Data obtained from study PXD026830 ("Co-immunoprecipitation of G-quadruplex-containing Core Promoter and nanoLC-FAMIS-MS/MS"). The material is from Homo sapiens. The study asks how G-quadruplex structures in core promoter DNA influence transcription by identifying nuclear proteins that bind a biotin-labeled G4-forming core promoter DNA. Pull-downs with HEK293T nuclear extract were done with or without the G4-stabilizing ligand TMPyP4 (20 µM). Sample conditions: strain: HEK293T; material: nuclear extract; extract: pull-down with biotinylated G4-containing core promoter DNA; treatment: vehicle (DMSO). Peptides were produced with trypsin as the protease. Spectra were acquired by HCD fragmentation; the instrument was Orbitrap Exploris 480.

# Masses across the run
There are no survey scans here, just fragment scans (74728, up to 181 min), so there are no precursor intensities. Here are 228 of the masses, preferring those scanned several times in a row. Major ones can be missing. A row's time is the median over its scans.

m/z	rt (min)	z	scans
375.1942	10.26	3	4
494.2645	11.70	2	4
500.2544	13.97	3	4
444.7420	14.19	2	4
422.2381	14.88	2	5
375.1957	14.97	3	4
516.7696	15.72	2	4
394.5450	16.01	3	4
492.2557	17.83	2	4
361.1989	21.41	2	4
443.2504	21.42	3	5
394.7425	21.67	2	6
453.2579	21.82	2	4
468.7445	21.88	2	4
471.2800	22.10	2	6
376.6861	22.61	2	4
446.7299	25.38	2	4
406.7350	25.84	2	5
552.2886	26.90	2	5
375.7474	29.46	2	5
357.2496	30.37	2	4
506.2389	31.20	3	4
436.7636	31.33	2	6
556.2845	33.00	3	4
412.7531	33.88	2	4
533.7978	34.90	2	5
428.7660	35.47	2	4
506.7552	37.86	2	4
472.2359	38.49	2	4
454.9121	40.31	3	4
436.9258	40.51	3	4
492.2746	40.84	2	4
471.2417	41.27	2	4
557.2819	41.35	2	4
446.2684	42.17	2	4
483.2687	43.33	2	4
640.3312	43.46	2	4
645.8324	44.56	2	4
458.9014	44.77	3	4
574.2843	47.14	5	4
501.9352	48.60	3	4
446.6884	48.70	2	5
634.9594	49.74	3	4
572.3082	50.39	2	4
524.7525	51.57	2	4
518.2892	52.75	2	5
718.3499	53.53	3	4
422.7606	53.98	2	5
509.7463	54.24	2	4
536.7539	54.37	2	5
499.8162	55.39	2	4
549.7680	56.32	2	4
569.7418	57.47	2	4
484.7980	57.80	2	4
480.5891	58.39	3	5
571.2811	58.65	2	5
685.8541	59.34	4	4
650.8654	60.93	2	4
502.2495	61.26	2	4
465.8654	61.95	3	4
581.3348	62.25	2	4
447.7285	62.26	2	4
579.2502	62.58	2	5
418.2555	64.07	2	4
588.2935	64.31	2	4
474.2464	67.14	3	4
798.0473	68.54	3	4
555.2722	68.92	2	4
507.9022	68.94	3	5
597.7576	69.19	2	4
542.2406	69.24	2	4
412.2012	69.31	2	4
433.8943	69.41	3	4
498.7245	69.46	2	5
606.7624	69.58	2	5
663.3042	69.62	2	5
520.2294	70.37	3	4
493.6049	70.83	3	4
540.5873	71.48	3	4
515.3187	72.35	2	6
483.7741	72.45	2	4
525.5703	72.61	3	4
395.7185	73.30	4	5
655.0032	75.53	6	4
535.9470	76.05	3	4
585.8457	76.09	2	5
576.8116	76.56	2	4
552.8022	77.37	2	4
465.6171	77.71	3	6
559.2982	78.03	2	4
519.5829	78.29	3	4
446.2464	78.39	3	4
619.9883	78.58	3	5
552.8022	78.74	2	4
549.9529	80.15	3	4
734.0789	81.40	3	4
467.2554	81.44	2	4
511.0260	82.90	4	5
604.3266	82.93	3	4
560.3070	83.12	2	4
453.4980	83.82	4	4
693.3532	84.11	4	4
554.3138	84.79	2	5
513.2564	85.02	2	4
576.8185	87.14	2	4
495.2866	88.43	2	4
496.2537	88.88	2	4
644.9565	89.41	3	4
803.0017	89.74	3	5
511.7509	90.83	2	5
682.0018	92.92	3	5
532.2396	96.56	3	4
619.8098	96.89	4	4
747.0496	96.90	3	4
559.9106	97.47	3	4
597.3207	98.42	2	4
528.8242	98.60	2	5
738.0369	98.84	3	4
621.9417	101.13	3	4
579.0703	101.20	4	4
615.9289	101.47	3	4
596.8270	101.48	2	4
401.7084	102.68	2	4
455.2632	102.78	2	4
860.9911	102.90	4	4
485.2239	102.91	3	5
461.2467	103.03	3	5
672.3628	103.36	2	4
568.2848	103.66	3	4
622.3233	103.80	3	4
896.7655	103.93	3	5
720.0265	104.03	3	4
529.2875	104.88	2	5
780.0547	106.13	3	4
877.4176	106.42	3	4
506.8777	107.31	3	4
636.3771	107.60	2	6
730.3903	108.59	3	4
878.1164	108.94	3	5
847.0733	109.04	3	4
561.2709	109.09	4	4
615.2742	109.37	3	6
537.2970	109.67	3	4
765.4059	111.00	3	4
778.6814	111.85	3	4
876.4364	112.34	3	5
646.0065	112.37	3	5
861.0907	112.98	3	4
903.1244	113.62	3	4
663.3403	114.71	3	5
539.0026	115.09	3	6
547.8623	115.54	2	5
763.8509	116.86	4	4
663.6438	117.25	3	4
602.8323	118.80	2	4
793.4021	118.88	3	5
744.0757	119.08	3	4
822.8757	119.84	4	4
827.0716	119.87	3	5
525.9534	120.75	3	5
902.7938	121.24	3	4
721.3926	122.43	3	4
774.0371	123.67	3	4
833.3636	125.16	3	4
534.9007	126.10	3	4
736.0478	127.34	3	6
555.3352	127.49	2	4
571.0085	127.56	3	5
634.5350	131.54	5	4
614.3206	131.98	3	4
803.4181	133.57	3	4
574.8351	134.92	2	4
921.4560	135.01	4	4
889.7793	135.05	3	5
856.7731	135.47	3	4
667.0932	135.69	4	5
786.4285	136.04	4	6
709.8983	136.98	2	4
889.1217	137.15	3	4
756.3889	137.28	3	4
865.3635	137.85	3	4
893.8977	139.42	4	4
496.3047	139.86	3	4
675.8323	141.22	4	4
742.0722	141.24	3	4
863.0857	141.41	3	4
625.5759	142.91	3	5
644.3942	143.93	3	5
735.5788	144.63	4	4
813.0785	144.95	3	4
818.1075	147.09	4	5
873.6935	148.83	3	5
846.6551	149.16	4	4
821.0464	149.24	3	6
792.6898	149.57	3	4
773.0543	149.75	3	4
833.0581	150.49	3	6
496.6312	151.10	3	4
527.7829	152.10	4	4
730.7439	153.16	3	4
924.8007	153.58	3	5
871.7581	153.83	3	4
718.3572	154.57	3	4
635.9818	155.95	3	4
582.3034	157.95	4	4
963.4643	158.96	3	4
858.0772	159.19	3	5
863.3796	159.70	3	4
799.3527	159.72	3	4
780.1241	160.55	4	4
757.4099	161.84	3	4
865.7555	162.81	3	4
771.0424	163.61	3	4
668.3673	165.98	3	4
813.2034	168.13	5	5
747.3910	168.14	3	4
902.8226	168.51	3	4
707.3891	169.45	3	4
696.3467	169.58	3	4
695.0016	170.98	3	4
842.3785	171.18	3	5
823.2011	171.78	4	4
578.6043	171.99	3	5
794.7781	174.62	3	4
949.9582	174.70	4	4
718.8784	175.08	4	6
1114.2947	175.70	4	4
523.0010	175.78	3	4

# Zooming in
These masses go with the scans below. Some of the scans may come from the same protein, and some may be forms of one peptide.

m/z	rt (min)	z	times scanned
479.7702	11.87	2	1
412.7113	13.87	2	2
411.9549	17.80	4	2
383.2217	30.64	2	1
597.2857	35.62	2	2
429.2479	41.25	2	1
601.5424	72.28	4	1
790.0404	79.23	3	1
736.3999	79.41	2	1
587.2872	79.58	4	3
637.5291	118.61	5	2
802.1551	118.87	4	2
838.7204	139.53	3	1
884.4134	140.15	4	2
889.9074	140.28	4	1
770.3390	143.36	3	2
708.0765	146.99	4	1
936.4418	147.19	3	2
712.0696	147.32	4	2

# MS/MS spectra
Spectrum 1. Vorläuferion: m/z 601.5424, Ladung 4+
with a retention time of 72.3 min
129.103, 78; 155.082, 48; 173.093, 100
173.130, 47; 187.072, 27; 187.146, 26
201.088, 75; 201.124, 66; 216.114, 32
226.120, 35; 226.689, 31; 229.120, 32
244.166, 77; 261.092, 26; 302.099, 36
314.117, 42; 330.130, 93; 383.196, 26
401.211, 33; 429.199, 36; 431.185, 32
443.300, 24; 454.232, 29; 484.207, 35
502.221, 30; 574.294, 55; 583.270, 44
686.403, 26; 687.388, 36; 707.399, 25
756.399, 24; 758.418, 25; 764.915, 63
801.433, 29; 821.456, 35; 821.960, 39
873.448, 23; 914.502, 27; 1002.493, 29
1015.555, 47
Leading candidate: EAMEDGEIDGNKVTLDWAK[Carbamidomethyl]PK
Confidence: 20%
Other candidates: EAMEDGEIDGNKVTLD[Carbamidomethyl]WAKPK (prob. 10%)
Protein: Nucleolin (NCL, P19338), if the peptide is right
Fragment ions (best match):
y2	244.166
y5	686.403
y6	801.433
y7	914.502
y8	1015.555
y12^2	707.399
y13^2	764.915
y14^2	821.456
b2	201.088
y1-H2O	129.103
y13-NH3^2	756.399
b3-H2O	314.117
a2	173.093
internal-EDG	302.099
y14^2 13C	821.960

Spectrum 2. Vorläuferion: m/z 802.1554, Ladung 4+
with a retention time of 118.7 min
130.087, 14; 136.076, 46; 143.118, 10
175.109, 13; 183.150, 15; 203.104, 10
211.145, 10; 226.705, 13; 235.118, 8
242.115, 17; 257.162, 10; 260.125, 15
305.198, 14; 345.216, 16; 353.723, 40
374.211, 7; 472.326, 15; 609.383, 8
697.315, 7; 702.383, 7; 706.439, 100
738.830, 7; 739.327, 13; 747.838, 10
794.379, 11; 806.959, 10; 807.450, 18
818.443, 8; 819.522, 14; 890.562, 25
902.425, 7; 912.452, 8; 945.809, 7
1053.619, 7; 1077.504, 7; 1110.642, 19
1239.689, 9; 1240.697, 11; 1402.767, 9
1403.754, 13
Leading candidate: TTGIVMDSGDGVTHTVPIYEGYALPHAILR, carrying a sodium ion in place of a proton (+21.982 Da) at an undetermined site
Confidence: 40%
Protein: Actin, cytoplasmic 2 (ACTG1, P63261) (or a close relative), if the peptide is right
Fragment ions:
y4	472.326
y5	609.383
y5^2	305.198
y6	706.439
y6^2	353.723
y7	819.522
y8	890.562
y9	1053.619
y10	1110.642
y11	1239.689
y12	1402.767
y14^2	806.959
b2	203.104
b3	260.125
b14^2	697.315
b15^2	747.838
b18^2	902.425
b3-H2O	242.115
b15-H2O^2	738.830
a2	175.109
internal-PI-CO	183.150
internal-PI	211.145
internal-PH	235.118
internal-PIY	374.211
imm. Y	136.076
b15-H2O^2 13C	739.327
y11 13C	1240.697

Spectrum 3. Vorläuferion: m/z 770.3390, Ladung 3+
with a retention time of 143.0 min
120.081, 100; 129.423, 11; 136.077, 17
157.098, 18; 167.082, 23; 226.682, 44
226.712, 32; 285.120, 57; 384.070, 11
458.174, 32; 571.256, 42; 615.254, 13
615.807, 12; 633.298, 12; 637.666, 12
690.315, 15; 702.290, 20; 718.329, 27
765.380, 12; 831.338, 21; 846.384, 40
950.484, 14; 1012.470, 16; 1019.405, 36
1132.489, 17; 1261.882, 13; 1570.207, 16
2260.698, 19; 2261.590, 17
Leading candidate: C[Carbamidomethyl]PEALFQPSFLGMESC[Carbamidomethyl]GIHE
Confidence: 99%
Protein: Actin, cytoplasmic 2 (ACTG1, P63261) (or a close relative)
Fragment ions:
y2	285.120
y5	615.254
y6	702.290
y7	831.338
y9	1019.405
y10	1132.489
b4	458.174
b5	571.256
b6	718.329
b7	846.384
b9-H2O	1012.470
imm. F	120.081

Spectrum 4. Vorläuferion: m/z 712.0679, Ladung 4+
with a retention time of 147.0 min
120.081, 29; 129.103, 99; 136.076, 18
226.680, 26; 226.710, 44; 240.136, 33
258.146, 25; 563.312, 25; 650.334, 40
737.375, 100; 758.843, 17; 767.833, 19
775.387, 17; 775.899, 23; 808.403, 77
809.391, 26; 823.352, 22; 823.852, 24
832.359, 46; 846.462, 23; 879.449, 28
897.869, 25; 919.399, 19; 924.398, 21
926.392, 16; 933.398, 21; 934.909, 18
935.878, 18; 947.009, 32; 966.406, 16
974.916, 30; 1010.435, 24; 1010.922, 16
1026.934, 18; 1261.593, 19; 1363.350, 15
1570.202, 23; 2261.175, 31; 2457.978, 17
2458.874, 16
Leading candidate: EKLC[Carbamidomethyl]YVALDFEQEMATAASSSSLEK, carrying a calcium ion in place of two protons (+37.947 Da) at an undetermined site
Confidence: 40%
Protein: Actin, cytoplasmic 2 (ACTG1, P63261) (or a close relative), if the peptide is right
Fragment ions:
y5	563.312
y6	650.334
y7	737.375
y8	808.403
y9	879.449
y19^2	1026.934
b2	258.146
b12^2	767.833
b13^2	832.359
b14^2	897.869
b15^2	933.398
y1-H2O	129.103
y22-NH3	2457.978
b2-H2O	240.136
b6-H2O	775.387
b12-H2O^2	758.843
b13-H2O^2	823.352
b13-NH3^2	823.852
b15-H2O^2	924.398
b16-H2O^2	974.916
b17-H2O^2	1010.435
b17-NH3^2	1010.922
imm. F	120.081
imm. Y	136.076

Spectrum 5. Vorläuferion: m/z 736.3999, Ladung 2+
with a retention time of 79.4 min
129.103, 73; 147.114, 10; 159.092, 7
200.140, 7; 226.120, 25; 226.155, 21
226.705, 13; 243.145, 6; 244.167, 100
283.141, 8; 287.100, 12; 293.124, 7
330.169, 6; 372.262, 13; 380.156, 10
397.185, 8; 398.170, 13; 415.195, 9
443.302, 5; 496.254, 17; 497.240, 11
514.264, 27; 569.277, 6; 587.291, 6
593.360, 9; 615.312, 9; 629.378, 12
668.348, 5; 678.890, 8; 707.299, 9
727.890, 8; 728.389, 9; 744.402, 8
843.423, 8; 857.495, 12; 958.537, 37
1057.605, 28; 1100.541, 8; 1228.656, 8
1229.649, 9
Leading candidate: DGNKVTLDWAKPK
Confidence: 99%
Protein: Nucleolin (NCL, P19338)
Fragment ions:
y1	147.114
y2	244.167
y3	372.262
y4	443.302
y5	629.378
y6	744.402
y7	857.495
y8	958.537
y9	1057.605
y10^2	593.360
y12^2	678.890
b3	287.100
b4	415.195
b5	514.264
b6	615.312
b7	728.389
b8	843.423
b10	1100.541
b11	1228.656
y1-H2O	129.103
y2-H2O	226.155
b4-H2O	397.185
b4-NH3	398.170
b5-H2O	496.254
b5-NH3	497.240
precursor-NH3^2	727.890
internal-AK	200.140
internal-NK	243.145
internal-TLD	330.169
imm. W	159.092
b11 13C	1229.649

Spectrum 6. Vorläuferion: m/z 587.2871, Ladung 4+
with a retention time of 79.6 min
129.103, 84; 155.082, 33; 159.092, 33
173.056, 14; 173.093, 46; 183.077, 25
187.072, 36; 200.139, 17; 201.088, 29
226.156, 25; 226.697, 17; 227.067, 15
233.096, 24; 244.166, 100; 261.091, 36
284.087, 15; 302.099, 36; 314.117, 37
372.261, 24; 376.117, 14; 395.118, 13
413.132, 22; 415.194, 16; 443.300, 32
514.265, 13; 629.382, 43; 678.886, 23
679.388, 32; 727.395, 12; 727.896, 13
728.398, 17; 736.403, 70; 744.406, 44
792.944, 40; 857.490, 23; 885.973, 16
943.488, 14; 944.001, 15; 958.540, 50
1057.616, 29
Compared with scan 5, the neutral mass is about 874.33 Da heavier. The peaks in common include that scan's y3, y4, y5, y6, y7, y8, y9 and y12^2.
Leading candidate: EAMEDGEIDGNKVTLDWAKPK
Confidence: 99%
Protein: Nucleolin (NCL, P19338)
Fragment ions:
y2	244.166
y3	372.261
y4	443.300
y5	629.382
y6	744.406
y7	857.490
y8	958.540
y9	1057.616
y12^2	678.886
y13^2	736.403
y14^2	792.944
y16^2	885.973
y17^2	943.488
b2	201.088
y1-H2O	129.103
y2-H2O	226.156
y13-H2O^2	727.395
y13-NH3^2	727.896
b2-H2O	183.077
b3-H2O	314.117
a2	173.093
internal-DG	173.056
internal-GE	187.072
internal-AK	200.139
internal-ME-CO	233.096
internal-ME	261.091
internal-EDG-H2O	284.087
internal-EDG	302.099
internal-MED	376.117
internal-DGNK	415.194
imm. W	159.092
y12^2 13C	679.388
y13-NH3^2 13C	728.398

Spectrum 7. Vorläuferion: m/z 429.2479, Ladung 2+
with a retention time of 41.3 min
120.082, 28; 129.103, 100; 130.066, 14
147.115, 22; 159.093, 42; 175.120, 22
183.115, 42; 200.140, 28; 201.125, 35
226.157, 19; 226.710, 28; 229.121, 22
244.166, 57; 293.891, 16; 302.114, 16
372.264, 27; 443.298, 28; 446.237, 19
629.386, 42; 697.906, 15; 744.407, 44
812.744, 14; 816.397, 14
Compared with scan 5, this peptide measures about 614.30 Da lighter. Recurring here: that scan's y1, y2, y3, y4, y5 and y6. Shifted by that mass: that scan's b8 to 229.121 (b2 here).
Leading candidate: LDWAKPK
Confidence: 99%
Protein: Nucleolin (NCL, P19338)
Fragment ions:
y1	147.115
y2	244.166
y3	372.264
y4	443.298
y5	629.386
y6	744.407
b2	229.121
y1-H2O	129.103
y2-H2O	226.157
a2	201.125
internal-AK	200.140
internal-DW	302.114
imm. W	159.093

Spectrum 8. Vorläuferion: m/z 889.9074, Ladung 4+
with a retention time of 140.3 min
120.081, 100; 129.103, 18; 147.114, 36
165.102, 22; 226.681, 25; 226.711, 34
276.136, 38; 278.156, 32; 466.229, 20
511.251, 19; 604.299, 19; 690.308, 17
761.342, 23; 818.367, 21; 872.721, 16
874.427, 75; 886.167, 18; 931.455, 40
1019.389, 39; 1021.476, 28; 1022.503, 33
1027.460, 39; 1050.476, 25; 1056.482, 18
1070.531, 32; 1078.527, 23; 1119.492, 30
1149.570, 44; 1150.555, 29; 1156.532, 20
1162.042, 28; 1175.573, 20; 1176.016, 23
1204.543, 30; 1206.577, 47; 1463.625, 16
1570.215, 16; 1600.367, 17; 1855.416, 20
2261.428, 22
Leading candidate: FRC[Carbamidomethyl]PEALFQPSFLGMESC[Carbamidomethyl]GIHETTFNSIMK with a sodium ion in place of a proton (+21.982 Da); the site is not settled
Confidence: 40%
Protein: Actin, cytoplasmic 2 (ACTG1, P63261) (or a close relative), if the peptide is right
Fragment ions:
y1	147.114
y2	278.156
y9	1070.531
y10^2	604.299
y21^2	1204.543
b5	690.308
b6	761.342
b7	874.427
b8^2	511.251
b9	1149.570
b22^3	872.721
y1-H2O	129.103
internal-FQ	276.136
imm. F	120.081

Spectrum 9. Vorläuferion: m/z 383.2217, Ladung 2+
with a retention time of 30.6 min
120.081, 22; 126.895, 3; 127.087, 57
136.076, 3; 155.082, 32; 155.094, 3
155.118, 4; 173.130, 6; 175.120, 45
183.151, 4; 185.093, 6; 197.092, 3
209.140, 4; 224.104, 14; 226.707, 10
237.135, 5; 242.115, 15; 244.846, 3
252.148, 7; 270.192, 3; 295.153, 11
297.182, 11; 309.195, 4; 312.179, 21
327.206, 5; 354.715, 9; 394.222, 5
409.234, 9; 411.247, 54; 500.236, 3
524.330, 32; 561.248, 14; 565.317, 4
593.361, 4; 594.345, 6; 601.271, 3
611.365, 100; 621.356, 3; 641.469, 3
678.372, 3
Leading candidate: GPSIVHR
Confidence: 99%
Protein: Actin, cytoplasmic 2 (ACTG1, P63261) (or a close relative)
Fragment ions:
y1	175.120
y2	312.179
y3	411.247
y4	524.330
y5	611.365
y6^2	354.715
b2	155.082
b3	242.115
y2-NH3	295.153
y3-NH3	394.222
y5-H2O^2	297.182
b3-H2O	224.104
a2	127.087
internal-PS	185.093
internal-VH-CO	209.140
internal-VH	237.135

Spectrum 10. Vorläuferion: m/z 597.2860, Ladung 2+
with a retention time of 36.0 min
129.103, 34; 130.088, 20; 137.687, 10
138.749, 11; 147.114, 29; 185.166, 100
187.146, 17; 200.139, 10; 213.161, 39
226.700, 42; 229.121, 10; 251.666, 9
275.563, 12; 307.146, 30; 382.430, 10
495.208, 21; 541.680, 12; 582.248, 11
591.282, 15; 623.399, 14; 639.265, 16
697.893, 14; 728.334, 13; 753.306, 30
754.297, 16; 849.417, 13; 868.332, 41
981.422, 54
Leading candidate: LVIDNGSGMC[Carbamidomethyl]K
Confidence: 99%
Protein: Actin, cytoplasmic 2 (ACTG1, P63261) (or a close relative)
Fragment ions:
y1	147.114
y2	307.146
y4	495.208
y5	582.248
y6	639.265
y7	753.306
y8	868.332
y9	981.422
b2	213.161
y1-H2O	129.103
y1-NH3	130.088
a2	185.166
internal-ID	229.121

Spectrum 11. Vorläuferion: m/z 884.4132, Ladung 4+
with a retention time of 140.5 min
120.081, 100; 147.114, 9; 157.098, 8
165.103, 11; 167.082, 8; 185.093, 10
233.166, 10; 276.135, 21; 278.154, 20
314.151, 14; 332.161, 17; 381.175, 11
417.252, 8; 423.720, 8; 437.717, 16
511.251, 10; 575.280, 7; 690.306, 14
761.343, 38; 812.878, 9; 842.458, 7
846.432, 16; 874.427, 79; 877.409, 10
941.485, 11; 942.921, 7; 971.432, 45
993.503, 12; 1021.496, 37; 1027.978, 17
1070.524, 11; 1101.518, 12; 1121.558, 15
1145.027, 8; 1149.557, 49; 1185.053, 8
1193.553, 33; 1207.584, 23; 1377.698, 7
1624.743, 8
Leading candidate: FRC[Carbamidomethyl]PEALFQPSFLGMESC[Carbamidomethyl]GIHETTFNSIMK
Confidence: 99%
Protein: Actin, cytoplasmic 2 (ACTG1, P63261) (or a close relative)
Fragment ions:
y1	147.114
y2	278.154
y8	941.485
y9	1070.524
y10	1207.584
y12	1377.698
y14	1624.743
y14^2	812.878
y15^2	877.409
y16^2	942.921
y17^2	971.432
y18^2	1027.978
y19^2	1101.518
y20^2	1145.027
y21^2	1193.553
b5	690.306
b6	761.343
b6^2	381.175
b7	874.427
b7^2	437.717
b8	1021.496
b8^2	511.251
b9	1149.557
b9^2	575.280
a7	846.432
a8	993.503
a9	1121.558
internal-PS-CO	157.098
internal-PS-H2O	167.082
internal-PS	185.093
internal-FQ	276.135
internal-PSF-H2O	314.151
internal-PSF	332.161
imm. F	120.081

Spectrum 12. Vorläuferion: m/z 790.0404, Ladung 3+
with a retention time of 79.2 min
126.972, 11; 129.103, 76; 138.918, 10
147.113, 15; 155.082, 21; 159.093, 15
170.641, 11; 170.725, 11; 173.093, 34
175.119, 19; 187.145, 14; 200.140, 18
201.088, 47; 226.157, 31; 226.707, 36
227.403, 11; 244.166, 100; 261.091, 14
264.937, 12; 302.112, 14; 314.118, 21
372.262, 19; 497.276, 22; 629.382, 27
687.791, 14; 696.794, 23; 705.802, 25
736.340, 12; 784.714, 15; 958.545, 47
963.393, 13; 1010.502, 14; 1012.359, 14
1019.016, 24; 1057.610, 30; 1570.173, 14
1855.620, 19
Leading candidate: EAMEDGEIDGNKVTLDWAKPK with a sodium ion in place of a proton (+21.982 Da) (unlocalised)
Confidence: 40%
Protein: Nucleolin (NCL, P19338), if the peptide is right
Fragment ions:
y1	147.113
y2	244.166
y3	372.262
y5	629.382
y8	958.545
y9	1057.610
y18^2	1019.016
b2	201.088
b9	1012.359
b13^2	705.802
y1-H2O	129.103
y2-H2O	226.157
y18-NH3^2	1010.502
b3-H2O	314.118
b13-H2O^2	696.794
a2	173.093
internal-AK	200.140
imm. W	159.093

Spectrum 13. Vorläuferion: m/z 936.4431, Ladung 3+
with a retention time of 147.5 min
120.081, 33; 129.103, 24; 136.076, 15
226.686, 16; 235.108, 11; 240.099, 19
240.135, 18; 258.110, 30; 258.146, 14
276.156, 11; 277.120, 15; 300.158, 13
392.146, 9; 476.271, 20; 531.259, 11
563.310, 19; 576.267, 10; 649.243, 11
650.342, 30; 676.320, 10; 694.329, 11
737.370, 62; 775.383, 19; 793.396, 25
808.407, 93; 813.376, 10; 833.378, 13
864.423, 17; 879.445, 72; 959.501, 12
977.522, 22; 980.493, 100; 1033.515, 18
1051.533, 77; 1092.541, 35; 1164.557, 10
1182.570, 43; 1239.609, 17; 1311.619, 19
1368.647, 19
Leading candidate: EKLC[Carbamidomethyl]YVALDFEQEMATAASSSSLEK
Confidence: 99%
Protein: Actin, cytoplasmic 2 (ACTG1, P63261) (or a close relative)
Fragment ions:
y2	276.156
y4	476.271
y5	563.310
y6	650.342
y7	737.370
y8	808.407
y9	879.445
y10	980.493
y11	1051.533
y12	1182.570
y13	1311.619
b2	258.146
b4	531.259
b5	694.329
b6	793.396
b7	864.423
b8	977.522
b9	1092.541
b10	1239.609
b11	1368.647
b13^2	813.376
y1-H2O	129.103
y11-H2O	1033.515
y12-H2O	1164.557
b2-H2O	240.135
b5-H2O	676.320
b6-H2O	775.383
b8-H2O	959.501
internal-EQ-H2O	240.099
internal-EQ	258.110
internal-FE	277.120
internal-ALD	300.158
internal-DFE	392.146
imm. F	120.081
imm. Y	136.076

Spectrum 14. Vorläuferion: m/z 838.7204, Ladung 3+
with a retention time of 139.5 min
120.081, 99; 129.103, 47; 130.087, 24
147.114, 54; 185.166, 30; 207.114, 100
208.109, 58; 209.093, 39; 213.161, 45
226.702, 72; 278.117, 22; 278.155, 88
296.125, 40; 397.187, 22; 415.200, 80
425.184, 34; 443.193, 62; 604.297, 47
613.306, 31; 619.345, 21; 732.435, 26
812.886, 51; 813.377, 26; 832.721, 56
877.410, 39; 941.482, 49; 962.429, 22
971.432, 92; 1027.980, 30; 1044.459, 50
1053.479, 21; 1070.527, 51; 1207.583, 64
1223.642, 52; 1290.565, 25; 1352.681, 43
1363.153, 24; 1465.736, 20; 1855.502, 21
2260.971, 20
Relative to scan 11, the neutral mass is about 1020.48 Da lighter. Recurring here: scan 11's y2, y8, y9, y10, y14^2, y15^2, y17^2 and y18^2.
Leading candidate: QPSFLGMESC[Carbamidomethyl]GIHETTFNSIMK
Confidence: 90%
Protein: Actin, cytoplasmic 2 (ACTG1, P63261) (or a close relative)
Fragment ions:
y1	147.114
y2	278.155
y8	941.482
y9	1070.527
y10	1207.583
y10^2	604.297
y14^2	812.886
y15^2	877.410
y17^2	971.432
y18^2	1027.980
y1-H2O	129.103
y1-NH3	130.087
y17-H2O^2	962.429
b2-H2O	208.109
b2-NH3	209.093
b3-NH3	296.125
b4-NH3	443.193
b6-NH3	613.306
b12-NH3	1290.565
precursor-H2O^3	832.721
imm. F	120.081

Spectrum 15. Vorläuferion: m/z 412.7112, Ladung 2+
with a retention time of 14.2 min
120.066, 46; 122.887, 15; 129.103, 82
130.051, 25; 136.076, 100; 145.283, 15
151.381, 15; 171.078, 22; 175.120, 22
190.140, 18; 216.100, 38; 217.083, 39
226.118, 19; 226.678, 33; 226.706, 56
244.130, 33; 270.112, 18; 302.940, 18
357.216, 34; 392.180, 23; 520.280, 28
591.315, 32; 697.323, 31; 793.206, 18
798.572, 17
Leading candidate: KDLYANT
Confidence: 98%
Protein: Actin, cytoplasmic 2 (ACTG1, P63261) (or a close relative)
Fragment ions:
y1	120.066
b2	244.130
b3	357.216
b4	520.280
b5	591.315
y2-H2O	216.100
y2-NH3	217.083
b2-H2O	226.118
internal-DLY	392.180
imm. Y	136.076

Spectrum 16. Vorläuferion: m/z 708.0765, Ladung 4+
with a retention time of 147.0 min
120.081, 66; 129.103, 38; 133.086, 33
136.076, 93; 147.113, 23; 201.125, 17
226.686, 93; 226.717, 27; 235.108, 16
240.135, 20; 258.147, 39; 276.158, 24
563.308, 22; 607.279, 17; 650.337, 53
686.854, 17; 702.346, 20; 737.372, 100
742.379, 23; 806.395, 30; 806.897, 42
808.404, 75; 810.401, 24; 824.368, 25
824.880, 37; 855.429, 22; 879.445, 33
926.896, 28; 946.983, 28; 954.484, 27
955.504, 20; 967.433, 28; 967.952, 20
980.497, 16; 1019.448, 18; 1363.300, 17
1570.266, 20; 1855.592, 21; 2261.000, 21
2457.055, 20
Leading candidate: EKLC[Carbamidomethyl]YVALDFEQEMATAASSSSLEK, carrying a sodium ion in place of a proton (+21.982 Da) at an undetermined site
Confidence: 40%
Protein: Actin, cytoplasmic 2 (ACTG1, P63261) (or a close relative), if the peptide is right
Fragment ions:
y1	147.113
y2	276.158
y5	563.308
y6	650.337
y7	737.372
y8	808.404
y9	879.445
y10	980.497
y17^2	926.896
b2	258.147
b13^2	824.368
y1-H2O	129.103
b2-H2O	240.135
b16-NH3^2	967.433
internal-SL	201.125
imm. F	120.081
imm. Y	136.076

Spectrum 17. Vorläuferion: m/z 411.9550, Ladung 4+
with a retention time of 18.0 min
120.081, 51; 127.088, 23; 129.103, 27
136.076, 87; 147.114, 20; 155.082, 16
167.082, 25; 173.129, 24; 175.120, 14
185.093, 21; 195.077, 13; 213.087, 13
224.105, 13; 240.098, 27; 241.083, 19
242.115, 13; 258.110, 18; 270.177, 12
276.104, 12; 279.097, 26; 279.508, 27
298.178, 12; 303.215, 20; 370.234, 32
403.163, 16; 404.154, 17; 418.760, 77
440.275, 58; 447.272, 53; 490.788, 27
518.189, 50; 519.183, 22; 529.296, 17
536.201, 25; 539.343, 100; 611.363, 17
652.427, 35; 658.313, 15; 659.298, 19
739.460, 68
Leading candidate: QEYDESGPSIVHRK
Confidence: 99%
Protein: Actin, cytoplasmic 2 (ACTG1, P63261) (or a close relative)
Fragment ions:
y1	147.114
y2	303.215
y3	440.275
y4	539.343
y4^2	270.177
y5	652.427
y6	739.460
y6^2	370.234
y7^2	418.760
y7^3	279.508
y8^2	447.272
y9^2	490.788
b2	258.110
b4	536.201
y1-H2O	129.103
b2-H2O	240.098
b2-NH3	241.083
b3-H2O	403.163
b4-H2O	518.189
internal-GP-CO	127.088
internal-GP	155.082
internal-PS-H2O	167.082
internal-PS	185.093
internal-SGP-H2O	224.105
internal-SGP	242.115
internal-YD	279.097
internal-PSI	298.178
imm. Y	136.076

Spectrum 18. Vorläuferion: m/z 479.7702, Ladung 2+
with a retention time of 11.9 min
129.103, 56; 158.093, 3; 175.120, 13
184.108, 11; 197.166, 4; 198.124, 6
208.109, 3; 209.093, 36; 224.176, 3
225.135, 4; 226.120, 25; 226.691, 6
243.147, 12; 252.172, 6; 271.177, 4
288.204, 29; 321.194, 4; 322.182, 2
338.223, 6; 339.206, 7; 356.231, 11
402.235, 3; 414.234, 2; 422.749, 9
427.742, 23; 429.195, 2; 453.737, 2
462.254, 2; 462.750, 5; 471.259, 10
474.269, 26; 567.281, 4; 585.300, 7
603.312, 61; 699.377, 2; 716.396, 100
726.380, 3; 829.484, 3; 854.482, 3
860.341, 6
Leading candidate: NKLEGEIR
Confidence: 99%
Protein: Angiomotin (AMOT, Q4VCS5) (or a close relative)
Fragment ions:
y1	175.120
y2	288.204
y4	474.269
y5	603.312
y6	716.396
y7^2	422.749
b2	243.147
b3	356.231
y1-NH3	158.093
y2-NH3	271.177
y5-H2O	585.300
y7-NH3^2	414.234
b2-H2O	225.135
b2-NH3	226.120
b3-H2O	338.223
b3-NH3	339.206
precursor-NH3^2	471.259

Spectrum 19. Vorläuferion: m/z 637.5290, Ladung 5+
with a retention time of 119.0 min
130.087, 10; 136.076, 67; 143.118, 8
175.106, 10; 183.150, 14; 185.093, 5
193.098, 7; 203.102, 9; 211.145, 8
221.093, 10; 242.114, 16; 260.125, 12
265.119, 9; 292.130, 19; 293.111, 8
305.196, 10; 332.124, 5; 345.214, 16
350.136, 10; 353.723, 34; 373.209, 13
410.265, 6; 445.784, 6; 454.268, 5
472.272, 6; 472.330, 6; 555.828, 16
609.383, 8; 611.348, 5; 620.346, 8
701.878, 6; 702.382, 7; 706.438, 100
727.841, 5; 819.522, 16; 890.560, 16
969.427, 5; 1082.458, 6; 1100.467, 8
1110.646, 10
Leading candidate: TTGIVMDSGDGVTHTVPIYEGYALPHAILR
Confidence: 90%
Protein: Actin, cytoplasmic 2 (ACTG1, P63261) (or a close relative)
Fragment ions:
y4	472.330
y5	609.383
y5^2	305.196
y6	706.438
y6^2	353.723
y7	819.522
y7^2	410.265
y8	890.560
y8^2	445.784
y10	1110.646
y10^2	555.828
y11^2	620.346
y12^2	701.878
b2	203.102
b3	260.125
b4	373.209
y11-H2O^2	611.348
b2-H2O	185.093
b3-H2O	242.114
b5-H2O	454.268
b15-H2O^2	727.841
a2	175.106
a4	345.214
internal-PI-CO	183.150
internal-GY-CO	193.098
internal-PI	211.145
internal-GY	221.093
internal-GYA	292.130
internal-YEG-H2O	332.124
internal-YEG	350.136
imm. Y	136.076
y12^2 13C	702.382

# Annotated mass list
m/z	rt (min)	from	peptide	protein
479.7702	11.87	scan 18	NKLEGEIR	AMOT (or a close relative)
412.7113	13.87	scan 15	KDLYANT	ACTG1 (or a close relative)
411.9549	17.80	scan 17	QEYDESGPSIVHRK	ACTG1 (or a close relative)
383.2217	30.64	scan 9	GPSIVHR	ACTG1 (or a close relative)
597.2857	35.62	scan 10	LVIDNGSGMC[Carbamidomethyl]K	ACTG1 (or a close relative)
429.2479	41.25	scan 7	LDWAKPK	NCL
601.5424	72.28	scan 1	EAMEDGEIDGNKVTLDWAK[Carbamidomethyl]PK (only a guess)	NCL, if the peptide is right
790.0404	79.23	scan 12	EAMEDGEIDGNKVTLDWAKPK, carrying a sodium ion in place of a proton (+21.982 Da) at an undetermined site (only a guess)	NCL, if the peptide is right
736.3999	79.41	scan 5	DGNKVTLDWAKPK	NCL
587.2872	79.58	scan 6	EAMEDGEIDGNKVTLDWAKPK	NCL
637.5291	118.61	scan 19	TTGIVMDSGDGVTHTVPIYEGYALPHAILR	ACTG1 (or a close relative)
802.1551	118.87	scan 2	TTGIVMDSGDGVTHTVPIYEGYALPHAILR, carrying a sodium ion in place of a proton (+21.982 Da) at an undetermined site (only a guess)	ACTG1 (or a close relative), if the peptide is right
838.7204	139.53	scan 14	QPSFLGMESC[Carbamidomethyl]GIHETTFNSIMK	ACTG1 (or a close relative)
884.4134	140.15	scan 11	FRC[Carbamidomethyl]PEALFQPSFLGMESC[Carbamidomethyl]GIHETTFNSIMK	ACTG1 (or a close relative)
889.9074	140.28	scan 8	FRC[Carbamidomethyl]PEALFQPSFLGMESC[Carbamidomethyl]GIHETTFNSIMK with a sodium ion in place of a proton (+21.982 Da); the site is not settled (only a guess)	ACTG1 (or a close relative), if the peptide is right
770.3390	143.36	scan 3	C[Carbamidomethyl]PEALFQPSFLGMESC[Carbamidomethyl]GIHE	ACTG1 (or a close relative)
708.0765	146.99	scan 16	EKLC[Carbamidomethyl]YVALDFEQEMATAASSSSLEK with a sodium ion in place of a proton (+21.982 Da) (unlocalised) (only a guess)	ACTG1 (or a close relative), if the peptide is right
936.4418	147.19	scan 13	EKLC[Carbamidomethyl]YVALDFEQEMATAASSSSLEK	ACTG1 (or a close relative)
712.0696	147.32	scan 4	EKLC[Carbamidomethyl]YVALDFEQEMATAASSSSLEK, carrying a calcium ion in place of two protons (+37.947 Da) at an undetermined site (only a guess)	ACTG1 (or a close relative), if the peptide is right

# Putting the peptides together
- Scans 3, 9, 10, 11, 13, 14, 15, 17 and 19: 9 peptides of Actin, cytoplasmic 2 (ACTG1, P63261). These scans cover residues 8-18, 148-177, 214-238, 255-284, 291-297 and 360-373 of its 375 residues. Each could also come from a close relative. Scans 2, 4, 8 and 16 may belong here too.
- Scans 5, 6 and 7: 3 peptides of Nucleolin (NCL, P19338). These scans cover residues 628-648 of its 710 residues. Scans 1 and 12 may belong here too.